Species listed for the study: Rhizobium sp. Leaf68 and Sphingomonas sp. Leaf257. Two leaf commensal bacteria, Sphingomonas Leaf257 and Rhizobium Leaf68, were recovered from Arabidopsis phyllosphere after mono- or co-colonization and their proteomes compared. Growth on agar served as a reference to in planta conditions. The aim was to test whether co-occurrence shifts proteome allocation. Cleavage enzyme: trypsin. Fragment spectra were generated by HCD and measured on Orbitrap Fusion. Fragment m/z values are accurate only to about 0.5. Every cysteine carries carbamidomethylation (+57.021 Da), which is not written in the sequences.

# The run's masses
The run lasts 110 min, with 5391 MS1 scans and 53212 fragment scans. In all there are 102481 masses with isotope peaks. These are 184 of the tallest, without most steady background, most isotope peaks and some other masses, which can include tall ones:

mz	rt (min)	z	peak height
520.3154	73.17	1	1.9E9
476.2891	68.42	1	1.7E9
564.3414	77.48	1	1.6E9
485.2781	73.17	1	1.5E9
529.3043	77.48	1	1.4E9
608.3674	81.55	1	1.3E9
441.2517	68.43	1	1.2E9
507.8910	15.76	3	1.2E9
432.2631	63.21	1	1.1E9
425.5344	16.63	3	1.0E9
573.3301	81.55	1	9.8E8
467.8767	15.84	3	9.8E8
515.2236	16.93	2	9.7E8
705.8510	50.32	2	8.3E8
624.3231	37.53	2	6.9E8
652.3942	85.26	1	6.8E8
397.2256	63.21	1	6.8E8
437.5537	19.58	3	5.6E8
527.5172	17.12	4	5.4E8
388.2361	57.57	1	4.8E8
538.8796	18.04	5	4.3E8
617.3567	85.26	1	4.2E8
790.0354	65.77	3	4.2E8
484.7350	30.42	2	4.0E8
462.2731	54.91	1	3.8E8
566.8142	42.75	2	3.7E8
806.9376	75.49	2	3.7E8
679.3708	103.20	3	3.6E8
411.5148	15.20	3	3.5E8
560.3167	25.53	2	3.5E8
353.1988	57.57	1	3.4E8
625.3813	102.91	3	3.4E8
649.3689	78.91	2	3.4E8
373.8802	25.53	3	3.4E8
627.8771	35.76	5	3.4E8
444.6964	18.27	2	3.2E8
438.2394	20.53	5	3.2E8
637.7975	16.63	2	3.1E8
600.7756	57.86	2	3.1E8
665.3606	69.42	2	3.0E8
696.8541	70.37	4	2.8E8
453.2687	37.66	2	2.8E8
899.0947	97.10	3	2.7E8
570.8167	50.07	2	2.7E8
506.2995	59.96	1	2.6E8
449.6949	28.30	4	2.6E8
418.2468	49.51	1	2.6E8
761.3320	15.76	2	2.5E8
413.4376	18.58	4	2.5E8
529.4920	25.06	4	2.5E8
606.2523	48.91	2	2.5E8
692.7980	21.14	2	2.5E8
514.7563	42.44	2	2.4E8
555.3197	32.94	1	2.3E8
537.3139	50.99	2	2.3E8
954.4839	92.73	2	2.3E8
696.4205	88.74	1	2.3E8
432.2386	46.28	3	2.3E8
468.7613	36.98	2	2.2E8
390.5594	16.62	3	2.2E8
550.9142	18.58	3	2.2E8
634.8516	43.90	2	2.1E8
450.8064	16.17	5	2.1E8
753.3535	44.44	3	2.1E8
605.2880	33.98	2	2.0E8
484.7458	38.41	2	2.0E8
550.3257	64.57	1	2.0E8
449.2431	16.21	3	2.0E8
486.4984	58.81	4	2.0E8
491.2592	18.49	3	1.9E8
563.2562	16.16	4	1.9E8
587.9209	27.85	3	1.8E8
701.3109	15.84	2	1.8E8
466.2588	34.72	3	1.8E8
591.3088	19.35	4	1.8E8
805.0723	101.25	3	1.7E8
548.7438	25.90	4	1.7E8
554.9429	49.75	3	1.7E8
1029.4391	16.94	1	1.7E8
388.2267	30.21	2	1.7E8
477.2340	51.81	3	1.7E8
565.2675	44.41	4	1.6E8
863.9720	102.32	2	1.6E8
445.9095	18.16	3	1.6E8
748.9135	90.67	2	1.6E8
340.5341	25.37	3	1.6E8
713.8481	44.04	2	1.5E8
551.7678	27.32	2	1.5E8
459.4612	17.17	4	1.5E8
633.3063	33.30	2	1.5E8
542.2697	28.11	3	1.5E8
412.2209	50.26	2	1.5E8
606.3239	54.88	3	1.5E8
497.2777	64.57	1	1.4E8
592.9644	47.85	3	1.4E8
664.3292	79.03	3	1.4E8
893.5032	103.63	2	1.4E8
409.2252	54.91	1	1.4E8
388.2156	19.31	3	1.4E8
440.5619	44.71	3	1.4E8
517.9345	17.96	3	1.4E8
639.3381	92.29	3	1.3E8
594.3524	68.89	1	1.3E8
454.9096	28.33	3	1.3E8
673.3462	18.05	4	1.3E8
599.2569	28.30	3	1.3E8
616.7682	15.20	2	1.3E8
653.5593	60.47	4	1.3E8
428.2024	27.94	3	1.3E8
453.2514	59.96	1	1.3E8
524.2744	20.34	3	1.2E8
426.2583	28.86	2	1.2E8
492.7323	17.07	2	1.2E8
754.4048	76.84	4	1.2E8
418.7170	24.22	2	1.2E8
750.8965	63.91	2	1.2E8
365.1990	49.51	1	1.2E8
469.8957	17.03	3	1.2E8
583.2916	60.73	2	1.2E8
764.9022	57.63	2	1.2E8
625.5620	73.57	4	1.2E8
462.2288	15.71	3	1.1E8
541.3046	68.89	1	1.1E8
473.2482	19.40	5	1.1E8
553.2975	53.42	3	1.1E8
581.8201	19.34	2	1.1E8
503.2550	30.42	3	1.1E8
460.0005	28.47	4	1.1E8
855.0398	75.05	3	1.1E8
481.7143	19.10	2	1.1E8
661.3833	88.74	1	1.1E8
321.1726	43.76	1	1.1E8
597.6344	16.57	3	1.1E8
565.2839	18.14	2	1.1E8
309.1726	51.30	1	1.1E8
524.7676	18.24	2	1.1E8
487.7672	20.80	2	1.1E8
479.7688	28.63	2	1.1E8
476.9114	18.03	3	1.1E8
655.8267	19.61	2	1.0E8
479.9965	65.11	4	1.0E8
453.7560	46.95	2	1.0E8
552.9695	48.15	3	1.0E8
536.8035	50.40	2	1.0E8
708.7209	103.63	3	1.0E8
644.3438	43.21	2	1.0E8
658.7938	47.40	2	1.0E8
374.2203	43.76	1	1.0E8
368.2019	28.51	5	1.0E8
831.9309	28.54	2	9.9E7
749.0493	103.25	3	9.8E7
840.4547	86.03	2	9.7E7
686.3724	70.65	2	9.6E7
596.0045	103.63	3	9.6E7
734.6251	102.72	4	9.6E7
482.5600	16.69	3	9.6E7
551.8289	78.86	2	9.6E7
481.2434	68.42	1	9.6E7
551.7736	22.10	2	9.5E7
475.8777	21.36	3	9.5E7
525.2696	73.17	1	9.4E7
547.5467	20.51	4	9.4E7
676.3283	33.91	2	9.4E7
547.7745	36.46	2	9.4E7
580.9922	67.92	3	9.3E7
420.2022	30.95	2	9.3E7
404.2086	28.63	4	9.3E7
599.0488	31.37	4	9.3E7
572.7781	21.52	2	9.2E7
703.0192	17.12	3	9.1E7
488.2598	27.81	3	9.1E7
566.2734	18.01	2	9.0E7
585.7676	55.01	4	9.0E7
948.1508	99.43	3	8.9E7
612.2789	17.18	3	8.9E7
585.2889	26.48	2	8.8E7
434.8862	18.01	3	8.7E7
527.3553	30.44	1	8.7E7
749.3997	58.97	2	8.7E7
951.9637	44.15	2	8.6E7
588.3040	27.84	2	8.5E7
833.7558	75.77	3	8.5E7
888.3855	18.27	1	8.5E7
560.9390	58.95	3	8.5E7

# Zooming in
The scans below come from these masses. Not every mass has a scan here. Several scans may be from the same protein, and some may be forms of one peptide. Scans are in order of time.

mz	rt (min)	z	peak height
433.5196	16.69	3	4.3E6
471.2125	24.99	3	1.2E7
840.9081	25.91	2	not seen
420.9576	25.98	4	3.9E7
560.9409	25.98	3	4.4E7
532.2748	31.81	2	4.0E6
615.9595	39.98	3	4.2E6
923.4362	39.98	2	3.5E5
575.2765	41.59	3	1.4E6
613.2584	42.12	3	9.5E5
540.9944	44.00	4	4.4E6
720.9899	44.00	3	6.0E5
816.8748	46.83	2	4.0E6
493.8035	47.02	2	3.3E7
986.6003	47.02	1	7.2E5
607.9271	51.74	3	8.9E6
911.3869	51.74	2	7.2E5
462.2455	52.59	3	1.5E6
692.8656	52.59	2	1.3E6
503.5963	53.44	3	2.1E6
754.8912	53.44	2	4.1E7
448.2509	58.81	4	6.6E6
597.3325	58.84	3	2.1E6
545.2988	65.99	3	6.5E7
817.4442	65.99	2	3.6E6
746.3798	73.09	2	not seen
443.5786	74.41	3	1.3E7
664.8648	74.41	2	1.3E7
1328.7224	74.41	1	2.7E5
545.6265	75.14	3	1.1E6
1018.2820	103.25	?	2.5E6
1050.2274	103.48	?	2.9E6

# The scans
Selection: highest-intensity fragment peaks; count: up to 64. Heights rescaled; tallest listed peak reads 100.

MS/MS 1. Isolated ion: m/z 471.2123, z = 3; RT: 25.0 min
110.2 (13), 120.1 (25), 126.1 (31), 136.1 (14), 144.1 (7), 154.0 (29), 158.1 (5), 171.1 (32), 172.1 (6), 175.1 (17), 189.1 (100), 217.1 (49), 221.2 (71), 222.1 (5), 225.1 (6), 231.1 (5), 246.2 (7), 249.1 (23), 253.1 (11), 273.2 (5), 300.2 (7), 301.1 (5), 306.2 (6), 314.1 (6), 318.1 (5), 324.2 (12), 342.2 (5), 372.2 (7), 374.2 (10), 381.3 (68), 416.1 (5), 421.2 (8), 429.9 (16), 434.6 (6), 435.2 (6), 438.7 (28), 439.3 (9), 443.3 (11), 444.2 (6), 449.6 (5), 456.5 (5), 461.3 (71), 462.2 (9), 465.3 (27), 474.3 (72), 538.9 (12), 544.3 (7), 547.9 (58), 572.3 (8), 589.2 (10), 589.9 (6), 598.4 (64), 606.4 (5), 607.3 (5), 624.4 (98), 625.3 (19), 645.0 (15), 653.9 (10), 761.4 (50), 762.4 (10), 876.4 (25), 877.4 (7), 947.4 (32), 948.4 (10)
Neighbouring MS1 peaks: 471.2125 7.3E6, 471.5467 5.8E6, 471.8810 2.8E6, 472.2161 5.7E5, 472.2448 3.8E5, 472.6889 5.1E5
Candidates:
#1 SETFADHYSQAR [99%]
Protein: Catalase (HKX05_19820, A0A7Y7QYC4, Sphingomonas sanguinis)
Marked peaks: 110.2 imm. H; 120.1 imm. F; 136.1 imm. Y; 158.1 y(1)-NH3; 175.1 y(1); 189.1 a(2); 217.1 b(2); 231.1 y(4)++; 246.2 y(2); 300.2 b(3)-H2O; 318.1 b(3); 372.2 y(6)-H2O++; 374.2 y(3); 381.3 y(6)++; 429.9 y(7)-H2O++; 438.7 y(7)++; 443.3 y(4)-H2O; 461.3 y(4); 462.2 y(4) M+1; 474.3 y(8)++; 538.9 y(9)-H2O++; 547.9 y(9)++; 589.2 y(10)-H2O++; 598.4 y(10)++; 606.4 y(5)-H2O; 624.4 y(5); 625.3 y(5) M+1; 653.9 y(11)-H2O++; 761.4 y(6); 762.4 y(6) M+1; 876.4 y(7); 877.4 y(7) M+1; 947.4 y(8); 948.4 y(8) M+1

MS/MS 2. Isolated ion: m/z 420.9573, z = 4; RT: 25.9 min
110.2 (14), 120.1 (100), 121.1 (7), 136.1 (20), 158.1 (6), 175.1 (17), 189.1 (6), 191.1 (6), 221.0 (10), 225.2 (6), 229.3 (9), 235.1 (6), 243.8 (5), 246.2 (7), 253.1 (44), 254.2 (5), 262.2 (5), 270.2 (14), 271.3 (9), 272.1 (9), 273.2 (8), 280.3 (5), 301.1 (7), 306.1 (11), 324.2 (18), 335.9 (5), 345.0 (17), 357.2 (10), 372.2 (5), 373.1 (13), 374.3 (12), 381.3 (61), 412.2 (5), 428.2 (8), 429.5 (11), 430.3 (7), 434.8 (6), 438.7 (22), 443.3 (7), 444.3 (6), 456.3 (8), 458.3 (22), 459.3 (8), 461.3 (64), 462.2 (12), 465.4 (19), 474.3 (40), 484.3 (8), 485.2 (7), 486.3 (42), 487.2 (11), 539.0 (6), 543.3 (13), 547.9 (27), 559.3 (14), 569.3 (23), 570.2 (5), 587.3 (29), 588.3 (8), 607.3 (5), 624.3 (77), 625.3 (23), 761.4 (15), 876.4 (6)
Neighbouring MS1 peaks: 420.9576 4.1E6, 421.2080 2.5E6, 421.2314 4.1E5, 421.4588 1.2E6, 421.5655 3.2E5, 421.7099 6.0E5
Compared with scan 1, this peptide measures about 269.19 Da heavier. Shared peaks include scan 1's y(4), y(5), y(6), y(6)++, y(7), y(7)++, y(8)++ and y(9)++. Moved by the same mass: that scan's b(2) to 486.3 (b(4) here), b(3) to 587.3 (b(5) here).
Candidates:
#1 IRSETFADHYSQAR [99%]
Protein: Catalase (HKX05_19820, A0A7Y7QYC4, Sphingomonas sanguinis)
Marked peaks: 110.2 imm. H; 120.1 imm. F; 136.1 imm. Y; 158.1 y(1)-NH3; 175.1 y(1); 243.8 b(4)++; 246.2 y(2); 253.1 b(2)-NH3; 270.2 b(2); 357.2 b(3); 374.3 y(3); 381.3 y(6)++; 438.7 y(7)++; 443.3 y(4)-H2O; 458.3 a(4); 461.3 y(4); 462.2 y(4) M+1; 465.4 y(8)-H2O++ or y(12)-H2O+++; 474.3 y(8)++; 486.3 b(4); 487.2 b(4) M+1; 547.9 y(9)++; 559.3 a(5); 569.3 b(5)-H2O; 587.3 b(5); 588.3 b(5) M+1; 607.3 y(5)-NH3; 624.3 y(5); 625.3 y(5) M+1; 761.4 y(6); 876.4 y(7)

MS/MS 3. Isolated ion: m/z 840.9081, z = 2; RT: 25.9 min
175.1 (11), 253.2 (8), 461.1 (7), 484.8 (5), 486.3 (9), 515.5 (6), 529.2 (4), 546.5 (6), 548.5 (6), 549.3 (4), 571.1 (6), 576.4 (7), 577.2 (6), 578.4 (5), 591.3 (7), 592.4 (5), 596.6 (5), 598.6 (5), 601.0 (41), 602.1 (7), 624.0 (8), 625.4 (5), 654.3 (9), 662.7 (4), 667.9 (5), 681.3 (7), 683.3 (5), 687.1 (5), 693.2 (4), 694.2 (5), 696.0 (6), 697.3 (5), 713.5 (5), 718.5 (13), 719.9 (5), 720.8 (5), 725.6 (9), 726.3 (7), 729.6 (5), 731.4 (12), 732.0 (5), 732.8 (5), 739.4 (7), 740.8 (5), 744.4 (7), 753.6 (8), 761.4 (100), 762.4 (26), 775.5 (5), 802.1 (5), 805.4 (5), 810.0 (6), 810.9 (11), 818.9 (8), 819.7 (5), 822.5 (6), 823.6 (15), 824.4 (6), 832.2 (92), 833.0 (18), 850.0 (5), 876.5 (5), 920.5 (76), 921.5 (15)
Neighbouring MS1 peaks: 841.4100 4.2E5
The same neutral mass as scan 2, at another charge and at about the same time. The peaks in common include scan 2's b(4), y(1) and y(6).
Candidates:
#1 IRSETFADHYSQAR [99%]
Protein: Catalase (HKX05_19820, A0A7Y7QYC4, Sphingomonas sanguinis)
Marked peaks: 175.1 y(1); 253.2 b(2)-NH3; 486.3 b(4); 718.5 b(12)++; 744.4 y(6)-NH3; 761.4 y(6); 762.4 y(6) M+1; 805.4 b(7); 832.2 precursor-H2O++; 920.5 b(8); 921.5 b(8) M+1

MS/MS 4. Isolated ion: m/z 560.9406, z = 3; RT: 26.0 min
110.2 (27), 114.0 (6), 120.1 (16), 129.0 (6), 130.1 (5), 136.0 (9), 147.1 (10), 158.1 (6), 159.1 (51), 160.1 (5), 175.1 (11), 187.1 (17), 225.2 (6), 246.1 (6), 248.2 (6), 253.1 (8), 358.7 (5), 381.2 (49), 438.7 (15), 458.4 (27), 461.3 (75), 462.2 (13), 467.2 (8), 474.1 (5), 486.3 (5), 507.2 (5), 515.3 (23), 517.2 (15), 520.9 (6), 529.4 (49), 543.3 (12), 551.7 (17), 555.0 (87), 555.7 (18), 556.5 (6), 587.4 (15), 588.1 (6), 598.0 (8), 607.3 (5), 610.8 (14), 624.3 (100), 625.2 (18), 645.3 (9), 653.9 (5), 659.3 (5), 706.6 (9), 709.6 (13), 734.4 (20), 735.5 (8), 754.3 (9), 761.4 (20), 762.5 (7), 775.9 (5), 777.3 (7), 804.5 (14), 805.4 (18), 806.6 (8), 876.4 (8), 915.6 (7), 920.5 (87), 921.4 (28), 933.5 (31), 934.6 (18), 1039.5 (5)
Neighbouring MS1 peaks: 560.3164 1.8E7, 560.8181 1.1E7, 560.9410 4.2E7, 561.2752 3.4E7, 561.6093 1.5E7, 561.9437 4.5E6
Same neutral mass as scan 2, at another charge and at about the same time. Shared peaks include that scan's y(1), y(2), y(4), y(5), y(6), y(6)++, y(7) and y(7)++.
Candidates:
#1 IRSETFADHYSQAR [99%]
Protein: Catalase (HKX05_19820, A0A7Y7QYC4, Sphingomonas sanguinis)
Marked peaks: 110.2 imm. H; 120.1 imm. F; 136.0 imm. Y; 158.1 y(1)-NH3; 175.1 y(1); 246.1 y(2); 381.2 y(6)++; 438.7 y(7)++; 461.3 y(4); 462.2 y(4) M+1; 486.3 b(4); 529.4 b(9)++; 555.0 precursor-H2O+++; 587.4 b(5); 607.3 y(5)-NH3; 610.8 b(10)++; 624.3 y(5); 625.2 y(5) M+1; 645.3 b(11)-H2O++; 706.6 y(12)++; 709.6 b(12)-H2O++; 734.4 b(6); 735.5 b(6) M+1; 754.3 b(13)++; 761.4 y(6); 762.5 y(6) M+1; 805.4 b(7); 876.4 y(7); 920.5 b(8); 921.4 b(8) M+1; 1039.5 b(9)-H2O

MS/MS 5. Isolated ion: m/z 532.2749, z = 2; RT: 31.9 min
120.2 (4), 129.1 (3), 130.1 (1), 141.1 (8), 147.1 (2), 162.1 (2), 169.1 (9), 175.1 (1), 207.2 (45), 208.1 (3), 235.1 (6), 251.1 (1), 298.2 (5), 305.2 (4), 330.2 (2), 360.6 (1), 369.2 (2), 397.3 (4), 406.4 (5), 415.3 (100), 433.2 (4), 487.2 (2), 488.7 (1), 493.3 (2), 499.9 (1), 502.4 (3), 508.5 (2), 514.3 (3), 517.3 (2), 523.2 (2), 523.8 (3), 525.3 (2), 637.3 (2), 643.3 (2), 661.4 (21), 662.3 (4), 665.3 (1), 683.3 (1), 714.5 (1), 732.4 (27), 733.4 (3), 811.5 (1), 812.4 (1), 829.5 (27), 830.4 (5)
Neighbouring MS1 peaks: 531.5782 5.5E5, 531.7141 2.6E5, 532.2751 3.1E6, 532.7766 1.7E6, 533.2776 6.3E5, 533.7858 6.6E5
Candidates:
#1 SFPAEVQGTK [99%]
Protein: Catalase (HKX05_19820, A0A7Y7QYC4, Sphingomonas sanguinis)
Marked peaks: 120.2 imm. F; 129.1 y(1)-H2O; 147.1 y(1); 207.2 a(2); 235.1 b(2); 305.2 y(3); 415.3 y(8)++; 433.2 y(4); 643.3 y(6)-H2O; 661.4 y(6); 662.3 y(6) M+1; 732.4 y(7); 733.4 y(7) M+1; 829.5 y(8); 830.4 y(8) M+1

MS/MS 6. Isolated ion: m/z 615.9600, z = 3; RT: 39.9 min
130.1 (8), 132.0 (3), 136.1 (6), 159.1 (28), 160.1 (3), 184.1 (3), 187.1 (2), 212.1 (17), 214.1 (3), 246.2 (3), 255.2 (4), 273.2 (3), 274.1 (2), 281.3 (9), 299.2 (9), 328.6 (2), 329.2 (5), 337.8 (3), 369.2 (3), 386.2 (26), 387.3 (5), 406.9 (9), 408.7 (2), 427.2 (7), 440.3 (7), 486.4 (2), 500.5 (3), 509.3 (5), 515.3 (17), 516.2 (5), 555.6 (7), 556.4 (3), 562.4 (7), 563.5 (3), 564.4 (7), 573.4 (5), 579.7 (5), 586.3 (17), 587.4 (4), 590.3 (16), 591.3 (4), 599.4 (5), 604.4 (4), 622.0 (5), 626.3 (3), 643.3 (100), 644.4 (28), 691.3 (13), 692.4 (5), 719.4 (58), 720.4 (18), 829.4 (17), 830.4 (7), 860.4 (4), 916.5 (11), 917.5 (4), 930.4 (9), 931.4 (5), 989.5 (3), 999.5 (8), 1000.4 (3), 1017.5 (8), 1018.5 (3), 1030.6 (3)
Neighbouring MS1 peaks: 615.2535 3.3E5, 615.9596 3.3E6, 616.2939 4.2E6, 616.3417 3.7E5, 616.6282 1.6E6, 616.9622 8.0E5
Candidates:
#1 GRVNYEPNSWGAEGGPR [99%]
Protein: Catalase (HKX05_19820, A0A7Y7QYC4, Sphingomonas sanguinis)
Marked peaks: 136.1 imm. Y; 159.1 imm. W; 214.1 b(2); 255.2 y(2)-NH3; 329.2 y(3); 369.2 y(4)-NH3; 386.2 y(4); 387.3 y(4) M+1; 427.2 b(4); 509.3 b(9)++; 515.3 y(5); 516.2 y(5) M+1; 564.4 y(11)++; 586.3 y(6); 587.4 y(6) M+1; 590.3 b(5); 591.3 b(5) M+1; 626.3 y(7)-NH3; 643.3 y(7); 644.4 y(7) M+1; 691.3 a(6); 719.4 b(6); 720.4 b(6) M+1; 829.4 y(8); 830.4 y(8) M+1; 916.5 y(9); 917.5 y(9) M+1; 930.4 b(8); 931.4 b(8) M+1; 999.5 b(9)-H2O; 1017.5 b(9); 1018.5 b(9) M+1; 1030.6 y(10)

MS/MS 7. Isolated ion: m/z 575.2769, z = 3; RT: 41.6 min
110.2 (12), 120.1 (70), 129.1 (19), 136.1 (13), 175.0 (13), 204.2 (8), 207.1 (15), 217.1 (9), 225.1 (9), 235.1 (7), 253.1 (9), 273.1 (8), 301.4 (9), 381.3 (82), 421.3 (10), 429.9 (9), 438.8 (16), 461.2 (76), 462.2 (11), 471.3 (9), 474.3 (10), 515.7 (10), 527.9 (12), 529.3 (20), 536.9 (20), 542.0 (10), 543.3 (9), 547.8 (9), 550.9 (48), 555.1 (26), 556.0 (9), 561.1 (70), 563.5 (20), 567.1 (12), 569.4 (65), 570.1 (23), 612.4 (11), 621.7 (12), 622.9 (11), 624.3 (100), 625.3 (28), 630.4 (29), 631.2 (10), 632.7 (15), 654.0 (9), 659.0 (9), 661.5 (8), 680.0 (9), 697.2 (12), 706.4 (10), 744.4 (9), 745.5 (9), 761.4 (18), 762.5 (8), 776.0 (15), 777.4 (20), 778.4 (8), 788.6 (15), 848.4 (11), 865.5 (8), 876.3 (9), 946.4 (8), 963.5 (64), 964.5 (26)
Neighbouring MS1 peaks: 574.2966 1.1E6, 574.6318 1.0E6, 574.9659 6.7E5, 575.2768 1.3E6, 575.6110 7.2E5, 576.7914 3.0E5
Candidates:
#1 [Carbamyl]-IRSETFADHYSQAR [35%]
#2 none of these [65%]
Protein: Catalase (HKX05_19820, A0A7Y7QYC4, Sphingomonas sanguinis), if the peptide is right
Marked peaks: 110.2 imm. H; 120.1 imm. F; 129.1 a(1); 136.1 imm. Y; 175.0 y(1); 381.3 y(6)++; 438.8 y(7)++; 461.2 y(4); 462.2 y(4) M+1; 474.3 y(8)++; 529.3 b(4); 547.8 y(9)++; 550.9 b(9)++; 569.4 precursor-H2O+++; 624.3 y(5); 625.3 y(5) M+1; 630.4 b(5); 631.2 b(5) M+1; 706.4 y(12)++; 761.4 y(6); 762.5 y(6) M+1; 777.4 b(6); 778.4 b(6) M+1; 848.4 b(7); 876.3 y(7); 963.5 b(8); 964.5 b(8) M+1

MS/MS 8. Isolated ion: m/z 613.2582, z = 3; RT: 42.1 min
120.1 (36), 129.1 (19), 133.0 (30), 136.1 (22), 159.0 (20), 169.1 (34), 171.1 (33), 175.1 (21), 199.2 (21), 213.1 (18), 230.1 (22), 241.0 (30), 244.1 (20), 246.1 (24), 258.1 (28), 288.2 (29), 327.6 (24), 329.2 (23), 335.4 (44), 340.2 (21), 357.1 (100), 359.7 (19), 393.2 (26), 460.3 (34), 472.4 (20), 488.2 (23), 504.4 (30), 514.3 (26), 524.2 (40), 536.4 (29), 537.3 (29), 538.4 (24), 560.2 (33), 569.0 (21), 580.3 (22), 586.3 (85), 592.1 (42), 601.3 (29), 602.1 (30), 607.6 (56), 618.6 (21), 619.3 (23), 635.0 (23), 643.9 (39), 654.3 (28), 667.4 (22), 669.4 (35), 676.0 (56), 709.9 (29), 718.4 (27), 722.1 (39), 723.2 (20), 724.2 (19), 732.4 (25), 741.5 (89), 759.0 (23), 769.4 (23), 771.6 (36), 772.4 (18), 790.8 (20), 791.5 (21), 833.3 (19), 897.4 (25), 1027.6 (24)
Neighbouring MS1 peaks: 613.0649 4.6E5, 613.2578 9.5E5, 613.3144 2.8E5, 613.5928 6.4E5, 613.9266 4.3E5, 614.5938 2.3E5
Candidates:
#1 CPVMNFQQDGHMAM[Oxidation]R [90%]
#2 CPVMNFQQDGHM[Oxidation]AMR [5%]
Protein: Catalase (HKX05_19820, A0A7Y7QYC4, Sphingomonas sanguinis)
Marked peaks (best match): 120.1 imm. F; 133.0 a(1); 175.1 y(1); 230.1 a(2); 258.1 b(2); 329.2 a(3); 357.1 b(3); 359.7 y(6)++; 393.2 y(3); 488.2 b(4); 524.2 y(4); 560.2 y(14)+++; 580.3 b(10)-H2O++; 602.1 b(5); 607.6 precursor-H2O+++; 618.6 y(10)++; 676.0 y(11)++; 718.4 y(6); 741.5 y(12)++; 759.0 b(13)++; 790.8 y(13)++; 833.3 y(7)

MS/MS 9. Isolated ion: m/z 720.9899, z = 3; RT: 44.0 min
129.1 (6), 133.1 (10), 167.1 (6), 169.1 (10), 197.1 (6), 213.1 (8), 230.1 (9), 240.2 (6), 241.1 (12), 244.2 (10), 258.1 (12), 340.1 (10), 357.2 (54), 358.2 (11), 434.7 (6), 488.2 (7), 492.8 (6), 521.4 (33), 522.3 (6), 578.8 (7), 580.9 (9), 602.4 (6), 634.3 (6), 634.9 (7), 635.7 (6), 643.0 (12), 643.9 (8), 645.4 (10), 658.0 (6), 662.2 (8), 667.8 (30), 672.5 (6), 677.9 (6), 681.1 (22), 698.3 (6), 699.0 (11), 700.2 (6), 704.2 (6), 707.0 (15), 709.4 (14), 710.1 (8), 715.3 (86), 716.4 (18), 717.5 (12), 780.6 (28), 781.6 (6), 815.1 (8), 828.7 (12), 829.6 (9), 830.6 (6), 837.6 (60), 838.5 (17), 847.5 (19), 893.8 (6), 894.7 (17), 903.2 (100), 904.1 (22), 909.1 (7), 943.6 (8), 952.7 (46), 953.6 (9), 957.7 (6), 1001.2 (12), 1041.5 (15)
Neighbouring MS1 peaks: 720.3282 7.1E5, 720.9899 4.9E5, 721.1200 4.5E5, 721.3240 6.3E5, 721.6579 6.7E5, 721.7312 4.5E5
Relative to scan 8, this peptide measures about 323.20 Da heavier. Recurring here: scan 8's b(2), b(3) and b(4). Shifted by that mass, divided by the ion's charge: scan 8's y(3) to 716.4 (y(6) here), y(4) to 847.5 (y(7) here), y(6) to 1041.5 (y(9) here), y(6)++ to 521.4 (y(9)++ here), y(10)++ to 780.6 (y(13)++ here).
Candidates:
#1 CPVMNFQQDGHMAMRNPK [99%]
Protein: Catalase (HKX05_19820, A0A7Y7QYC4, Sphingomonas sanguinis)
Marked peaks: 129.1 y(1)-H2O; 133.1 a(1); 230.1 a(2); 240.2 b(2)-H2O; 244.2 y(2); 258.1 b(2); 340.1 y(3)-H2O or b(3)-NH3; 357.2 b(3); 358.2 y(3); 488.2 b(4); 492.8 y(8)++; 521.4 y(9)++; 578.8 y(10)++; 643.0 y(11)++; 645.4 y(5); 658.0 b(11)++; 667.8 y(17)+++; 707.0 y(12)++; 715.3 precursor-H2O+++; 716.4 y(6); 780.6 y(13)++; 837.6 y(14)++; 847.5 y(7); 903.2 y(15)++; 943.6 y(16)-H2O++; 952.7 y(16)++; 1001.2 y(17)++; 1041.5 y(9)

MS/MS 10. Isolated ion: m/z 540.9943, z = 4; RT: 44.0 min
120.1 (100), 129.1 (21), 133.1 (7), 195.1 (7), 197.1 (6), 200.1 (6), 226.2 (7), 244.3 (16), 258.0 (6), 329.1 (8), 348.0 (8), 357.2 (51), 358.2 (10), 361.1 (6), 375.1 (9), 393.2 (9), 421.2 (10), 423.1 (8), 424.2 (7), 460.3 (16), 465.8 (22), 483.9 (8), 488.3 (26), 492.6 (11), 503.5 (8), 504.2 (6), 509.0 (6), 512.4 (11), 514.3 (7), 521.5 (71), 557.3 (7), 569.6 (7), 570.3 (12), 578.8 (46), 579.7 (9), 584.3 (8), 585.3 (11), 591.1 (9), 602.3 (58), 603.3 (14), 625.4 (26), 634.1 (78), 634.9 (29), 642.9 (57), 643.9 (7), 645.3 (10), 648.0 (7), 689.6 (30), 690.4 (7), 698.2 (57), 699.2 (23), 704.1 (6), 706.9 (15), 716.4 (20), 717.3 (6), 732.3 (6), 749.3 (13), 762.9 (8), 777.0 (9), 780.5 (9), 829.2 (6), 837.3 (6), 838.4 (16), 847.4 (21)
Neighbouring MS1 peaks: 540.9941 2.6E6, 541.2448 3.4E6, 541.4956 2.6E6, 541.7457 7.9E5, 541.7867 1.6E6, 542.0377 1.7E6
Same neutral mass as scan 9, in a different charge state and at about the same time. Recurring here: that scan's y(6), y(7), y(9)++, y(10)++, y(11)++, y(12)++, y(13)++ and y(14)++.
Candidates:
#1 CPVMNFQQDGHMAMRNPK [99%]
Protein: Catalase (HKX05_19820, A0A7Y7QYC4, Sphingomonas sanguinis)
Marked peaks: 120.1 imm. F; 129.1 y(1)-H2O; 133.1 a(1); 226.2 y(2)-H2O; 244.3 y(2); 357.2 b(3); 358.2 y(3); 460.3 a(4); 488.3 b(4); 514.3 y(4); 521.5 y(9)++; 578.8 y(10)++; 584.3 b(5)-H2O; 585.3 b(5)-NH3; 602.3 b(5); 603.3 b(5) M+1; 642.9 y(11)++; 645.3 y(5); 706.9 y(12)++; 716.4 y(6); 717.3 y(6) M+1; 732.3 b(6)-NH3; 749.3 b(6); 780.5 y(13)++; 837.3 y(14)++; 847.4 y(7)

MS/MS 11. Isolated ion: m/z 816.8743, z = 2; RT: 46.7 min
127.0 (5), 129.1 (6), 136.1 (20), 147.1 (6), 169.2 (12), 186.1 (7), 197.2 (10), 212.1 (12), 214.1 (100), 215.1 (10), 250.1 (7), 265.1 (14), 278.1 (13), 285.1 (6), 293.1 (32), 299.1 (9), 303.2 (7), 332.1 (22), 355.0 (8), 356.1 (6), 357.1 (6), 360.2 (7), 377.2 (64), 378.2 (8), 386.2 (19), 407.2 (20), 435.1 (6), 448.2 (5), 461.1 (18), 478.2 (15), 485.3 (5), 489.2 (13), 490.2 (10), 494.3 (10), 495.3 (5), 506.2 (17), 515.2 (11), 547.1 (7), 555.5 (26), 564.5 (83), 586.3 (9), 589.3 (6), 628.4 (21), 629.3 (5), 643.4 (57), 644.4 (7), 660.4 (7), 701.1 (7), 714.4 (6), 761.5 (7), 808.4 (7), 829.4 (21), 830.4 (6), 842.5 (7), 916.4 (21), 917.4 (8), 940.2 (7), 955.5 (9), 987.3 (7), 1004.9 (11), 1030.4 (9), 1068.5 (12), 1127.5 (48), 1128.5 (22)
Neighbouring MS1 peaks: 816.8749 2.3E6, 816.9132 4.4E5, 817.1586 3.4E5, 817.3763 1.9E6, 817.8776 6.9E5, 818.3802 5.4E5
Relative to scan 6, the neutral mass is about 213.12 Da lighter. The peaks in common include that scan's y(4), y(5), y(6), y(7), y(8), y(9) and y(11)++. Moved by the same mass: that scan's b(4) to 214.1 (b(2) here), b(5) to 377.2 (b(3) here), b(6) to 506.2 (b(4) here).
Candidates:
#1 VNYEPNSWGAEGGPR [99%]
Protein: Catalase (HKX05_19820, A0A7Y7QYC4, Sphingomonas sanguinis)
Marked peaks: 136.1 imm. Y; 186.1 a(2); 197.2 b(2)-NH3; 214.1 b(2); 360.2 b(3)-NH3; 377.2 b(3); 378.2 b(3) M+1; 386.2 y(4); 478.2 a(4); 489.2 b(4)-NH3; 506.2 b(4); 515.2 y(5); 555.5 y(11)-H2O++; 564.5 y(11)++; 586.3 y(6); 643.4 y(7); 644.4 y(7) M+1; 829.4 y(8); 830.4 y(8) M+1; 916.4 y(9); 917.4 y(9) M+1; 1030.4 y(10) or b(9)-NH3; 1127.5 y(11); 1128.5 y(11) M+1

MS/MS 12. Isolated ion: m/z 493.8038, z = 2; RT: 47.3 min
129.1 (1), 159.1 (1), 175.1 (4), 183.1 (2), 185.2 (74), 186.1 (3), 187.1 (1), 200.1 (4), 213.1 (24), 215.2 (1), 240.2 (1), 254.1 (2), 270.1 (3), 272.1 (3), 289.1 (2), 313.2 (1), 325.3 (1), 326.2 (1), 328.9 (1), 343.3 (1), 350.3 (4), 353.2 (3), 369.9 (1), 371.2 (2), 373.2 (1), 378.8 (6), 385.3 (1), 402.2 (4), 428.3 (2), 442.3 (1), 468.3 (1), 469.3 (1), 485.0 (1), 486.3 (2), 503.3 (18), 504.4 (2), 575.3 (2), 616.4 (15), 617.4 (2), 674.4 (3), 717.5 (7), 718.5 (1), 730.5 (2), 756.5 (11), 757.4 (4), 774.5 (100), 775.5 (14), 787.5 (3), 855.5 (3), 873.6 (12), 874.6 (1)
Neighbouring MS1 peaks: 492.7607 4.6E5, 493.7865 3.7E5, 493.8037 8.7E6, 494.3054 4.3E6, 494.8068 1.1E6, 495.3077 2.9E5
Candidates:
#1 IVGTLTLNR [99%]
Protein: Catalase (HKX05_19820, A0A7Y7QYC4, Sphingomonas sanguinis)
Marked peaks: 175.1 y(1); 185.2 a(2); 213.1 b(2); 270.1 b(3); 272.1 y(2)-NH3; 289.1 y(2); 353.2 b(4)-H2O; 378.8 y(7)-H2O++; 402.2 y(3); 428.3 y(8)-H2O++; 503.3 y(4); 504.4 y(4) M+1; 616.4 y(5); 617.4 y(5) M+1; 717.5 y(6); 718.5 y(6) M+1; 756.5 y(7)-H2O; 774.5 y(7); 775.5 y(7) M+1; 855.5 y(8)-H2O; 873.6 y(8); 874.6 y(8) M+1

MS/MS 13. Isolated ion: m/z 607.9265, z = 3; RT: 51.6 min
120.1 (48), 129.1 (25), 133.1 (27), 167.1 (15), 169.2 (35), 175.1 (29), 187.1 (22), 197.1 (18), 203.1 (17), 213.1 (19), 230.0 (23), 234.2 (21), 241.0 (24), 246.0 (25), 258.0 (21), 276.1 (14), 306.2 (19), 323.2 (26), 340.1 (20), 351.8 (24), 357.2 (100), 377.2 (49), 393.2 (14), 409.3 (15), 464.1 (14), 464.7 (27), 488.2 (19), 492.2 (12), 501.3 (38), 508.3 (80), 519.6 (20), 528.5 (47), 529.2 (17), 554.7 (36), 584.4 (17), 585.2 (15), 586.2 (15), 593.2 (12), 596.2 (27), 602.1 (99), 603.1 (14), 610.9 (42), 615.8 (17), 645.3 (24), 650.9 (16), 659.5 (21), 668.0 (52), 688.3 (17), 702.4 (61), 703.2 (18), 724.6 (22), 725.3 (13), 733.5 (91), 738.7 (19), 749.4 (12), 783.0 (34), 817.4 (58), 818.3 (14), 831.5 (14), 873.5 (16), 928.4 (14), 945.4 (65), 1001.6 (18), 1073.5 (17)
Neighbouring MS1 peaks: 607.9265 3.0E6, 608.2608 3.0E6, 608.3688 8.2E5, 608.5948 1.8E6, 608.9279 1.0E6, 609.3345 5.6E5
Compared with scan 8, the neutral mass is about 16.00 Da lighter. Shared peaks include scan 8's b(2), b(3), b(4) and y(1). Shifted by that mass, divided by the ion's charge: that scan's y(3) to 377.2, y(4) to 508.3, y(6) to 702.4, y(6)++ to 351.8, y(7) to 817.4.
Candidates:
#1 CPVMNFQQDGHMAMR [99%]
Protein: Catalase (HKX05_19820, A0A7Y7QYC4, Sphingomonas sanguinis)
Marked peaks: 120.1 imm. F; 133.1 a(1); 175.1 y(1); 230.0 a(2); 258.0 b(2); 306.2 y(2); 323.2 y(5)++; 351.8 y(6)++; 357.2 b(3); 377.2 y(3); 409.3 y(7)++; 488.2 b(4); 508.3 y(4); 554.7 y(14)+++; 584.4 b(5)-H2O; 610.9 y(10)++; 645.3 y(5); 668.0 y(11)++; 702.4 y(6); 703.2 y(6) M+1; 733.5 y(12)++; 749.4 b(6); 783.0 y(13)++; 817.4 y(7); 818.3 y(7) M+1; 831.5 y(14)++; 945.4 y(8); 1073.5 y(9)

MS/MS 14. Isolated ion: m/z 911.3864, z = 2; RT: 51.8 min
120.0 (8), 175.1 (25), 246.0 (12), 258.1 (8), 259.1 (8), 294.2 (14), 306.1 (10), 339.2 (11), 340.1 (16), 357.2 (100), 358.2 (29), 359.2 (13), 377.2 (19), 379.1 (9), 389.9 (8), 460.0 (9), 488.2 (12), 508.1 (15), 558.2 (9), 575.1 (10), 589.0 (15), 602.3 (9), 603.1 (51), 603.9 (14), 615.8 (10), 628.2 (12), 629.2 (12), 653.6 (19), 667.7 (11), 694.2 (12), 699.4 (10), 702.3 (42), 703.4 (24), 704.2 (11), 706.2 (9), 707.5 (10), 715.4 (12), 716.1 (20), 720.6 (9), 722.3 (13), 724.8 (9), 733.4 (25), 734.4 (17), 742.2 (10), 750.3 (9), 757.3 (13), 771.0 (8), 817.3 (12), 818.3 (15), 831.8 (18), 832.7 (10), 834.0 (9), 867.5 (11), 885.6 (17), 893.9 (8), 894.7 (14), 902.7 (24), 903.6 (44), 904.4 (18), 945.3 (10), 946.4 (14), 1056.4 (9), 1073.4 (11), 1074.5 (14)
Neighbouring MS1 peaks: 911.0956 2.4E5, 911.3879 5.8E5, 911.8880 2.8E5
The same neutral mass as scan 13, in a different charge state and at about the same time. The peaks in common include scan 13's y(2), y(3), y(4), y(6), y(7), y(8), y(9) and y(12)++.
Candidates:
#1 CPVMNFQQDGHMAMR [99%]
Protein: Catalase (HKX05_19820, A0A7Y7QYC4, Sphingomonas sanguinis)
Marked peaks: 120.0 imm. F; 175.1 y(1); 258.1 b(2); 306.1 y(2); 339.2 b(3)-H2O; 357.2 b(3); 358.2 b(3) M+1; 377.2 y(3); 488.2 b(4); 508.1 y(4); 602.3 b(5); 702.3 y(6); 703.4 y(6) M+1; 733.4 y(12)++; 817.3 y(7); 945.3 y(8); 1073.4 y(9)

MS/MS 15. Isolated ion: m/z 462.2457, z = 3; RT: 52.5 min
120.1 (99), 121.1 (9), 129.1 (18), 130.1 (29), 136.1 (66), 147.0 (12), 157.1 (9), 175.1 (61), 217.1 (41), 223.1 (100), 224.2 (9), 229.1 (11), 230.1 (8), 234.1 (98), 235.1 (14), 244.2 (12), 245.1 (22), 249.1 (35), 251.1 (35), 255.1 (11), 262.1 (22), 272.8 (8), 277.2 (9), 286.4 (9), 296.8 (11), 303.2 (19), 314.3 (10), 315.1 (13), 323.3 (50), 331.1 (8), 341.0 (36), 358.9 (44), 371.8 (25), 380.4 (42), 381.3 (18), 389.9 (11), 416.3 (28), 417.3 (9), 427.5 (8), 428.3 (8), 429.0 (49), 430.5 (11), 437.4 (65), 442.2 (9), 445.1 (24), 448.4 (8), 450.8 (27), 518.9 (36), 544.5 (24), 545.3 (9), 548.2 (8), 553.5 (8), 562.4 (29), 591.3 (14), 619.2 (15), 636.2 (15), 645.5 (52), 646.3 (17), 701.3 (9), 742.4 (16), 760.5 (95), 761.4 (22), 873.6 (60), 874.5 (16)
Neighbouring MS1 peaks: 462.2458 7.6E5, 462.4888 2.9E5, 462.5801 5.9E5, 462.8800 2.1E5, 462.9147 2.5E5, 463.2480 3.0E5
Candidates:
#1 NFSYLDTQLKR [99%]
Protein: Catalase (HKX05_19820, A0A7Y7QYC4, Sphingomonas sanguinis)
Marked peaks: 120.1 imm. F; 136.1 imm. Y; 175.1 y(1); 234.1 a(2); 244.2 b(2)-H2O; 245.1 b(2)-NH3; 262.1 b(2); 272.8 y(4)++; 303.2 y(2); 323.3 y(5)++; 331.1 b(3)-H2O; 416.3 y(3); 417.3 y(3) M+1; 428.3 y(7)-H2O++; 437.4 y(7)++; 518.9 y(8)++; 544.5 y(4); 545.3 y(4) M+1; 562.4 y(9)++; 636.2 y(10)++; 645.5 y(5); 646.3 y(5) M+1; 760.5 y(6); 761.4 y(6) M+1; 873.6 y(7); 874.5 y(7) M+1

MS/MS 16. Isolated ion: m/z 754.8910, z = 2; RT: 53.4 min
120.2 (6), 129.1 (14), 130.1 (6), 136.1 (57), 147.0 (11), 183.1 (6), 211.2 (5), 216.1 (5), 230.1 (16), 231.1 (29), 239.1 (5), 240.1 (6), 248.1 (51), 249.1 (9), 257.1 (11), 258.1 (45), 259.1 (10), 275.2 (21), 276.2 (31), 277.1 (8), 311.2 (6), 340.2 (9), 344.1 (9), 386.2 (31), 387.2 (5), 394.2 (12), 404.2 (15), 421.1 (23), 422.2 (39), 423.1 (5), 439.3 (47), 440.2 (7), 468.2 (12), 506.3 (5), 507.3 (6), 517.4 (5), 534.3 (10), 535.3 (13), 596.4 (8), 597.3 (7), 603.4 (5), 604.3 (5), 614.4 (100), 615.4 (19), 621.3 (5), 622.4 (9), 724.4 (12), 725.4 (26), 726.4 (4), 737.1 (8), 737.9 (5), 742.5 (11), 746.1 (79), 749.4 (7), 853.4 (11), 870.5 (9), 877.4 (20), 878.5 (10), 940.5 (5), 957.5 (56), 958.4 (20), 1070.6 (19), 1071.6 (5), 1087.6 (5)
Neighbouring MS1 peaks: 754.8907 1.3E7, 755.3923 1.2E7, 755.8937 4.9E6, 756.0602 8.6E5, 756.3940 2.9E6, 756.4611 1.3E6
Candidates:
#1 QFYLSQQPIEQK [99%]
Protein: Catalase (HKX05_19820, A0A7Y7QYC4, Sphingomonas sanguinis)
Marked peaks: 120.2 imm. F; 129.1 y(1)-H2O; 136.1 imm. Y; 147.0 y(1); 248.1 a(2); 257.1 y(2)-H2O; 258.1 b(2)-H2O; 275.2 y(2); 276.2 b(2); 386.2 y(3)-H2O; 404.2 y(3); 421.1 b(3)-H2O; 422.2 b(3)-NH3; 423.1 b(3)-NH3 M+1; 439.3 b(3); 440.2 b(3) M+1; 517.4 y(4); 534.3 b(4)-H2O; 535.3 b(4)-NH3; 596.4 y(5)-H2O; 614.4 y(5); 615.4 y(5) M+1; 621.3 b(5)-H2O; 622.4 b(5)-NH3; 724.4 y(6)-H2O; 725.4 y(6)-NH3; 726.4 y(6)-NH3 M+1; 742.5 y(6); 746.1 precursor-H2O++; 749.4 b(6)-H2O; 853.4 y(7)-NH3; 870.5 y(7); 877.4 b(7)-H2O; 940.5 y(8)-NH3; 957.5 y(8); 958.4 y(8) M+1; 1070.6 y(9); 1071.6 y(9) M+1; 1087.6 b(9)-H2O

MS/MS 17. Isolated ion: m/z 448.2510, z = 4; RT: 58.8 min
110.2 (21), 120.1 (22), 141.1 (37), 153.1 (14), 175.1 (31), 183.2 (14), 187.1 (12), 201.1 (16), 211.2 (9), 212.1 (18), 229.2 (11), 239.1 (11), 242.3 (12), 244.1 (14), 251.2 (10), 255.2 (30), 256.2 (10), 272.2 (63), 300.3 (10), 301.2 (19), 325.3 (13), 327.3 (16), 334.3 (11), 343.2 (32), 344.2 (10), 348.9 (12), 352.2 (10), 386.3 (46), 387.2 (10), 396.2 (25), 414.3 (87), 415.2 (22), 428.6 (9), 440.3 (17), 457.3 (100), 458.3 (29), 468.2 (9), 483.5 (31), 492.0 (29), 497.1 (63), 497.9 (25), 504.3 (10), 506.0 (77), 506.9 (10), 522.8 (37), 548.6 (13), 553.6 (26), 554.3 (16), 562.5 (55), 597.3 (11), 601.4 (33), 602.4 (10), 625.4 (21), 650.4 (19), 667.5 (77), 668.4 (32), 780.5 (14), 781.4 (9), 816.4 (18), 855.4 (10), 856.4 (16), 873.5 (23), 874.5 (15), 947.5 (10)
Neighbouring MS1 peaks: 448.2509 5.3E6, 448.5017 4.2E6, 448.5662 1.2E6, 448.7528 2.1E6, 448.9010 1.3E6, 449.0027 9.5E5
Candidates:
#1 RLGSPNFTHLPINAPR [99%]
Protein: Catalase (HKX05_19820, A0A7Y7QYC4, Sphingomonas sanguinis)
Marked peaks: 110.2 imm. H; 120.1 imm. F; 175.1 y(1); 229.2 y(4)++; 242.3 a(2); 255.2 y(2)-NH3; 272.2 y(2); 325.3 y(3)-H2O; 327.3 b(3); 334.3 y(6)++ or y(9)-H2O+++; 343.2 y(3); 396.2 b(4)-H2O; 414.3 b(4); 415.2 b(4) M+1; 440.3 y(4)-NH3; 457.3 y(4); 458.3 y(4) M+1; 483.5 b(13)+++; 506.0 b(9)++; 562.5 b(10)++; 597.3 a(6); 625.4 b(6); 667.5 y(6); 668.4 y(6) M+1; 780.5 y(7); 781.4 y(7) M+1; 855.4 b(8)-H2O; 873.5 b(8); 874.5 b(8) M+1

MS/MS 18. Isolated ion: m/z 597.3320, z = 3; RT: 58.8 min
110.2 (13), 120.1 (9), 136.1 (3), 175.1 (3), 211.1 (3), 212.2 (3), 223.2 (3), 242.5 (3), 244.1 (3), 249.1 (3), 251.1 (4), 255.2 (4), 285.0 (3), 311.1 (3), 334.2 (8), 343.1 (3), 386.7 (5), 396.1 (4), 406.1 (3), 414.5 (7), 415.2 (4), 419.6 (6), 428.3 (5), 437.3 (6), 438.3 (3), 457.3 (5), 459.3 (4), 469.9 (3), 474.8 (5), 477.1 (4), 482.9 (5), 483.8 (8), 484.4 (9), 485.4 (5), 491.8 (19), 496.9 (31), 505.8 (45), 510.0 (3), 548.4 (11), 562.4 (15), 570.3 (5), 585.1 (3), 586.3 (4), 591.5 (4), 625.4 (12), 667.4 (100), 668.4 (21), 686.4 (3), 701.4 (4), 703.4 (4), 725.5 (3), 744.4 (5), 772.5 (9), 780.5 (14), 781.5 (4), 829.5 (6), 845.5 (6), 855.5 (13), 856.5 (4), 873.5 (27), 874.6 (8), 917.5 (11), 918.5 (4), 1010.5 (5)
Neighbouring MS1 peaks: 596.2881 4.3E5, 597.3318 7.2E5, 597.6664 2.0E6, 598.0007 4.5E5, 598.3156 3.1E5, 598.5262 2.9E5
The same neutral mass as scan 17, in a different charge state and at about the same time. The peaks in common include scan 17's b(6), b(8), b(9)++, b(10)++, y(1), y(4), y(6) and y(7).
Candidates:
#1 RLGSPNFTHLPINAPR [99%]
Protein: Catalase (HKX05_19820, A0A7Y7QYC4, Sphingomonas sanguinis)
Marked peaks: 110.2 imm. H; 120.1 imm. F; 175.1 y(1); 255.2 y(2)-NH3; 386.7 b(7)++; 437.3 b(8)++; 457.3 y(4); 459.3 y(8)++; 496.9 b(9)-H2O++; 505.8 b(9)++; 510.0 y(9)++; 562.4 b(10)++; 570.3 y(5); 625.4 b(6); 667.4 y(6); 668.4 y(6) M+1; 772.5 b(7); 780.5 y(7); 781.5 y(7) M+1; 855.5 b(8)-H2O; 873.5 b(8); 874.6 b(8) M+1; 917.5 y(8); 918.5 y(8) M+1; 1010.5 b(9)

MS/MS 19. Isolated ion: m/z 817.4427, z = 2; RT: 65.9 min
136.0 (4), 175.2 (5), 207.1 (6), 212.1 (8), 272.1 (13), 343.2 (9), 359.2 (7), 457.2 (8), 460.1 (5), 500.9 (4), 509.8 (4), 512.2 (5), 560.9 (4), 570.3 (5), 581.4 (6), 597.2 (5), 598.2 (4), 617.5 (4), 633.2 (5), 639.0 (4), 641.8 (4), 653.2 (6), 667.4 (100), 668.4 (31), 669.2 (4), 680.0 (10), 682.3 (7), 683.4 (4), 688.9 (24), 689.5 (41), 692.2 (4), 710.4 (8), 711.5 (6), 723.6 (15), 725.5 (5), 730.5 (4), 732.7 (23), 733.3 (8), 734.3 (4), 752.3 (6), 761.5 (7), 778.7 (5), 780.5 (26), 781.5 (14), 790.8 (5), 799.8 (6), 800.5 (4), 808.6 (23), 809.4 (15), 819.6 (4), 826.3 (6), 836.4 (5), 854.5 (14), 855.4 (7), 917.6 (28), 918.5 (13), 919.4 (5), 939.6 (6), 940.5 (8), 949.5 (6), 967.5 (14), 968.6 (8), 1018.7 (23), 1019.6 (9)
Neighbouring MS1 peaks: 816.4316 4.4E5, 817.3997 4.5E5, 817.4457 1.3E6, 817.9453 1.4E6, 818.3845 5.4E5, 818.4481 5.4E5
Relative to scan 18, the neutral mass is about 156.10 Da lighter. The peaks in common include scan 18's y(1), y(4), y(5), y(6), y(7), y(8) and y(9)++. Shifted by that mass: that scan's b(9) to 854.5 (b(8) here).
Candidates:
#1 LGSPNFTHLPINAPR [99%]
Protein: Catalase (HKX05_19820, A0A7Y7QYC4, Sphingomonas sanguinis)
Marked peaks: 175.2 y(1); 272.1 y(2); 343.2 y(3); 457.2 y(4); 509.8 y(9)++; 570.3 y(5); 667.4 y(6); 668.4 y(6) M+1; 680.0 y(12)-H2O++; 688.9 y(12)++; 723.6 y(13)-H2O++; 732.7 y(13)++; 780.5 y(7); 781.5 y(7) M+1; 808.6 precursor-H2O++; 836.4 b(8)-H2O; 854.5 b(8); 855.4 b(8) M+1; 917.6 y(8); 918.5 y(8) M+1; 949.5 b(9)-H2O; 967.5 b(9); 968.6 b(9) M+1; 1018.7 y(9); 1019.6 y(9) M+1

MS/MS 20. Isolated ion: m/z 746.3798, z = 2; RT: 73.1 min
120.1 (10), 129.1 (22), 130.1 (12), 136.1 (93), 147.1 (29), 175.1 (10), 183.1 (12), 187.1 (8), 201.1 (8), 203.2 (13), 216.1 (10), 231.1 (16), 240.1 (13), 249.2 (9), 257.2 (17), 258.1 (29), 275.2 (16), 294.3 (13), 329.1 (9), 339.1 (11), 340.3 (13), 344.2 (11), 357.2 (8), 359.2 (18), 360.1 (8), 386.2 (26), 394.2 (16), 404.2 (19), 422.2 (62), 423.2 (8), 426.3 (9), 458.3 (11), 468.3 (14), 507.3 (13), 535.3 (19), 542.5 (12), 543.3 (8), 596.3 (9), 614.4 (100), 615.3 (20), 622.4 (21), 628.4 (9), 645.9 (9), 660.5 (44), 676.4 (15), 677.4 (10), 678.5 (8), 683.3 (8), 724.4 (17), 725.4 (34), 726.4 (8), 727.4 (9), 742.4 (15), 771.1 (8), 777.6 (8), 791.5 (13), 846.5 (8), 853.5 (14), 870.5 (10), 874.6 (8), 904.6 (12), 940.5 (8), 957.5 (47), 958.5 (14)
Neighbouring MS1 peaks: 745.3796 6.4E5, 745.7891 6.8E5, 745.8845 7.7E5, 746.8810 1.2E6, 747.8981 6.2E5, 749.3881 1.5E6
Relative to scan 16, this peptide measures about 17.02 Da lighter. The peaks in common include scan 16's y(1), y(2), y(5), y(6), y(7) and y(8). Shifted by that mass: scan 16's b(3) to 422.2.
Candidates:
#1 [Gln->pyro-Glu]-QFYLSQQPIEQK [99%]
Protein: Catalase (HKX05_19820, A0A7Y7QYC4, Sphingomonas sanguinis)
Marked peaks: 120.1 imm. F; 129.1 y(1)-H2O; 136.1 imm. Y; 147.1 y(1); 231.1 a(2); 257.2 y(2)-H2O; 258.1 y(2)-NH3; 275.2 y(2); 386.2 y(3)-H2O; 394.2 a(3); 404.2 y(3) or b(3)-H2O; 422.2 b(3); 423.2 b(3) M+1; 507.3 a(4); 535.3 b(4); 614.4 y(5); 615.3 y(5) M+1; 622.4 b(5); 724.4 y(6)-H2O; 725.4 y(6)-NH3; 726.4 y(6)-NH3 M+1; 742.4 y(6); 853.5 y(7)-NH3; 870.5 y(7); 940.5 y(8)-NH3; 957.5 y(8)

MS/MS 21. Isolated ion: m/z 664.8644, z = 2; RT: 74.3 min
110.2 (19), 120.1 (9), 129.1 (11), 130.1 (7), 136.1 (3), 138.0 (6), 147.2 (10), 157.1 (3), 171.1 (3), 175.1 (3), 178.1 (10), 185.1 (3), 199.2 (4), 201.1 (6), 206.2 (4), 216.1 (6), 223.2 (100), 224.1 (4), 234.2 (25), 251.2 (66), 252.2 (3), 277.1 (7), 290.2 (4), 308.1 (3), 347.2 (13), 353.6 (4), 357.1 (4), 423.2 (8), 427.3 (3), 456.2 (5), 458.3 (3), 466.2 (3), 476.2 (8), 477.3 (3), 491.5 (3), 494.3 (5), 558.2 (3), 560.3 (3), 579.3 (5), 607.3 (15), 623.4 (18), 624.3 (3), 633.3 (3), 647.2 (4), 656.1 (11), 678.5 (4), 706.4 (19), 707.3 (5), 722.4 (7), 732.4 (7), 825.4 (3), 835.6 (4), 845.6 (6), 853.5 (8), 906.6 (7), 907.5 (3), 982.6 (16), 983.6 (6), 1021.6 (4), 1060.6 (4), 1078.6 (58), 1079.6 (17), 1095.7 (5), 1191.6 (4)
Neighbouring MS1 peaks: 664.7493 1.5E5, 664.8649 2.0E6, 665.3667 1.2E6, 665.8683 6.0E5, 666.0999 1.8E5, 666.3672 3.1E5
Candidates:
#1 HIGDALVFELSK [99%]
Protein: Catalase (HKX05_19820, A0A7Y7QYC4, Sphingomonas sanguinis)
Marked peaks: 120.1 imm. F; 129.1 y(1)-H2O; 147.2 y(1); 216.1 y(2)-H2O; 223.2 a(2); 234.2 y(2); 251.2 b(2); 290.2 b(3)-H2O; 308.1 b(3); 347.2 y(3); 423.2 b(4); 458.3 y(4)-H2O; 476.2 y(4) or b(5)-H2O; 494.3 b(5); 579.3 a(6); 607.3 b(6); 623.4 y(5); 624.3 y(5) M+1; 656.1 precursor-H2O++; 706.4 b(7); 707.3 b(7) M+1; 722.4 y(6); 853.5 b(8); 906.6 y(8); 907.5 y(8) M+1; 982.6 b(9); 983.6 b(9) M+1; 1021.6 y(9); 1060.6 y(10)-H2O; 1078.6 y(10); 1079.6 y(10) M+1; 1095.7 b(10); 1191.6 y(11)

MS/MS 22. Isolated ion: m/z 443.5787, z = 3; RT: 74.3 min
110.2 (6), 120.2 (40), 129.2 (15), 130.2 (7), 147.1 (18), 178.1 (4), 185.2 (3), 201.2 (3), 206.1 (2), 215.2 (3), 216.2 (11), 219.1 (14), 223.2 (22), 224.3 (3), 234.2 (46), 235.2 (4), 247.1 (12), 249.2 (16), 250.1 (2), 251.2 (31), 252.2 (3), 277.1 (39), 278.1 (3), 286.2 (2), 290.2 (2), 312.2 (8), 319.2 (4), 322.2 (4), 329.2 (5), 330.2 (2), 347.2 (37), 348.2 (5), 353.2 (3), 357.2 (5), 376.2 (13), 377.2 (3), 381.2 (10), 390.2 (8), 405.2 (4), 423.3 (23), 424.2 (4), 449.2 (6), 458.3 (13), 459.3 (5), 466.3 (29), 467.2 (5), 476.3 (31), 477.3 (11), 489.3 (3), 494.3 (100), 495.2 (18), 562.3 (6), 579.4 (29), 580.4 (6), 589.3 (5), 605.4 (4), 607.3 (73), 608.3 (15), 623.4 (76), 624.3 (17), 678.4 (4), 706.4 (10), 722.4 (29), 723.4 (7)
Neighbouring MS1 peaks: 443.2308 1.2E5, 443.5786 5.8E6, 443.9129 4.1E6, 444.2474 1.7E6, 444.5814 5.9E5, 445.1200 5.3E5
Same neutral mass as scan 21, in a different charge state and at about the same time. Recurring here: scan 21's b(5), b(6), b(7), y(1), y(2), y(3), y(5) and y(6).
Candidates:
#1 HIGDALVFELSK [99%]
Protein: Catalase (HKX05_19820, A0A7Y7QYC4, Sphingomonas sanguinis)
Marked peaks: 120.2 imm. F; 129.2 y(1)-H2O; 147.1 y(1); 216.2 y(2)-H2O; 223.2 a(2); 234.2 y(2); 251.2 b(2); 290.2 b(3)-H2O; 329.2 y(3)-H2O; 347.2 y(3); 405.2 b(4)-H2O; 423.3 b(4); 424.2 b(4) M+1; 458.3 y(4)-H2O; 466.3 a(5); 476.3 y(4); 477.3 y(4) M+1; 494.3 b(5); 495.2 b(5) M+1; 589.3 b(6)-H2O; 605.4 y(5)-H2O; 607.3 b(6); 608.3 b(6) M+1; 623.4 y(5); 624.3 y(5) M+1; 706.4 b(7); 722.4 y(6); 723.4 y(6) M+1

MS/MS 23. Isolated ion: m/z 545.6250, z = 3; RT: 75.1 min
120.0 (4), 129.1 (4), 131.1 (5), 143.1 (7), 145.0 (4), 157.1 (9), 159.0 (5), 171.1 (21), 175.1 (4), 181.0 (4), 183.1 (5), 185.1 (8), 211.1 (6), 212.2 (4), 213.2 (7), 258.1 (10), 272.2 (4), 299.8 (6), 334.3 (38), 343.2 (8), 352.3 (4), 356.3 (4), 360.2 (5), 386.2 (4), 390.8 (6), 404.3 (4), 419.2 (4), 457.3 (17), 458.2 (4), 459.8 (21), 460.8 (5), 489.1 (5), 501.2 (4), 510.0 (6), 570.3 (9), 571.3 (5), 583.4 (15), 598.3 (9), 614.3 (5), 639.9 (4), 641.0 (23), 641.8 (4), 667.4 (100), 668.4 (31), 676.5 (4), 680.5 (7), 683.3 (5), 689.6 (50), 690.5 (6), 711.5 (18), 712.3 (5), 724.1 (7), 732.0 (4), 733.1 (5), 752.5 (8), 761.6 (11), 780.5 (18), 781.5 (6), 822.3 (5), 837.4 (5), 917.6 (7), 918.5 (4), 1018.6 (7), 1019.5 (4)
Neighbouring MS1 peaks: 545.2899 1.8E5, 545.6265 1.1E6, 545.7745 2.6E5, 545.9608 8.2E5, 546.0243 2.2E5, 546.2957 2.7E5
Relative to scan 19, the neutral mass is about 0.98 Da heavier. Recurring here: scan 19's y(4), y(5), y(6), y(7), y(8), y(9), y(9)++ and y(13)++.
Candidates:
#1 LGSPN[Deamidated]FTHLPINAPR [95%]
Protein: Catalase (HKX05_19820, A0A7Y7QYC4, Sphingomonas sanguinis)
Marked peaks: 120.0 imm. F; 143.1 a(2); 157.1 y(1)-H2O; 171.1 b(2); 175.1 y(1); 258.1 b(3); 272.2 y(2); 334.3 y(6)++; 343.2 y(3); 390.8 y(7)++; 457.3 y(4); 458.2 y(4) M+1; 459.8 y(8)++; 510.0 y(9)++; 570.3 y(5); 583.4 y(10)++; 641.0 y(11)++; 667.4 y(6); 668.4 y(6) M+1; 689.6 y(12)++; 733.1 y(13)++; 752.5 y(14)-H2O++; 761.6 y(14)++; 780.5 y(7); 781.5 y(7) M+1; 837.4 b(8)-H2O; 917.6 y(8); 918.5 y(8) M+1; 1018.6 y(9); 1019.5 y(9) M+1

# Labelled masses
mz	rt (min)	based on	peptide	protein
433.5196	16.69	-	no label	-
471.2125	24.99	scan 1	SETFADHYSQAR	Catalase (A0A7Y7QYC4)
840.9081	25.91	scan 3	IRSETFADHYSQAR	Catalase (A0A7Y7QYC4)
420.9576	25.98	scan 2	IRSETFADHYSQAR	Catalase (A0A7Y7QYC4)
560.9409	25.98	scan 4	IRSETFADHYSQAR	Catalase (A0A7Y7QYC4)
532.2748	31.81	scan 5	SFPAEVQGTK	Catalase (A0A7Y7QYC4)
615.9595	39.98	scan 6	GRVNYEPNSWGAEGGPR	Catalase (A0A7Y7QYC4)
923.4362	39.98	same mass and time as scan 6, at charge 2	GRVNYEPNSWGAEGGPR	Catalase (A0A7Y7QYC4)
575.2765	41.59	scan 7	[Carbamyl]-IRSETFADHYSQAR (only a guess)	Catalase (A0A7Y7QYC4), if the peptide is right
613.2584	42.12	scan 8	CPVMNFQQDGHMAM[Oxidation]R (site uncertain)	Catalase (A0A7Y7QYC4)
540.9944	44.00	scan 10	CPVMNFQQDGHMAMRNPK	Catalase (A0A7Y7QYC4)
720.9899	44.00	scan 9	CPVMNFQQDGHMAMRNPK	Catalase (A0A7Y7QYC4)
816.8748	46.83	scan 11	VNYEPNSWGAEGGPR	Catalase (A0A7Y7QYC4)
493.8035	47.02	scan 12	IVGTLTLNR	Catalase (A0A7Y7QYC4)
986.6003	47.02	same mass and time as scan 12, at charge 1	IVGTLTLNR	Catalase (A0A7Y7QYC4)
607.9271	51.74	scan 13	CPVMNFQQDGHMAMR	Catalase (A0A7Y7QYC4)
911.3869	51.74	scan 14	CPVMNFQQDGHMAMR	Catalase (A0A7Y7QYC4)
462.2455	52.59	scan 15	NFSYLDTQLKR	Catalase (A0A7Y7QYC4)
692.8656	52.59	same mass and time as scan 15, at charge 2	NFSYLDTQLKR	Catalase (A0A7Y7QYC4)
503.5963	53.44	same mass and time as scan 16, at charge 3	QFYLSQQPIEQK	Catalase (A0A7Y7QYC4)
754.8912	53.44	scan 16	QFYLSQQPIEQK	Catalase (A0A7Y7QYC4)
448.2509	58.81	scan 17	RLGSPNFTHLPINAPR	Catalase (A0A7Y7QYC4)
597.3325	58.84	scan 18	RLGSPNFTHLPINAPR	Catalase (A0A7Y7QYC4)
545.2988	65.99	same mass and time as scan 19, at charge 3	LGSPNFTHLPINAPR	Catalase (A0A7Y7QYC4)
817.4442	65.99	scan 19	LGSPNFTHLPINAPR	Catalase (A0A7Y7QYC4)
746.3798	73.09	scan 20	[Gln->pyro-Glu]-QFYLSQQPIEQK	Catalase (A0A7Y7QYC4)
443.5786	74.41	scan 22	HIGDALVFELSK	Catalase (A0A7Y7QYC4)
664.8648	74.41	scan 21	HIGDALVFELSK	Catalase (A0A7Y7QYC4)
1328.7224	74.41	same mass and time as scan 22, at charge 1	HIGDALVFELSK	Catalase (A0A7Y7QYC4)
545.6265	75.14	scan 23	LGSPN[Deamidated]FTHLPINAPR	Catalase (A0A7Y7QYC4)
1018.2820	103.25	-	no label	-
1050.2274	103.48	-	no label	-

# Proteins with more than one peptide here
- Scans 1, 2, 3, 4, 5, 6, 8, 9, 10, 11, 12, 13, 14, 15, 16, 17, 18, 19, 20, 21, 22 and 23: 13 peptides of Catalase (HKX05_19820, A0A7Y7QYC4, Sphingomonas sanguinis). These scans cover residues 344-352, 387-447, 456-465 and 468-505 of its 722 residues. Scan 7 may belong here too.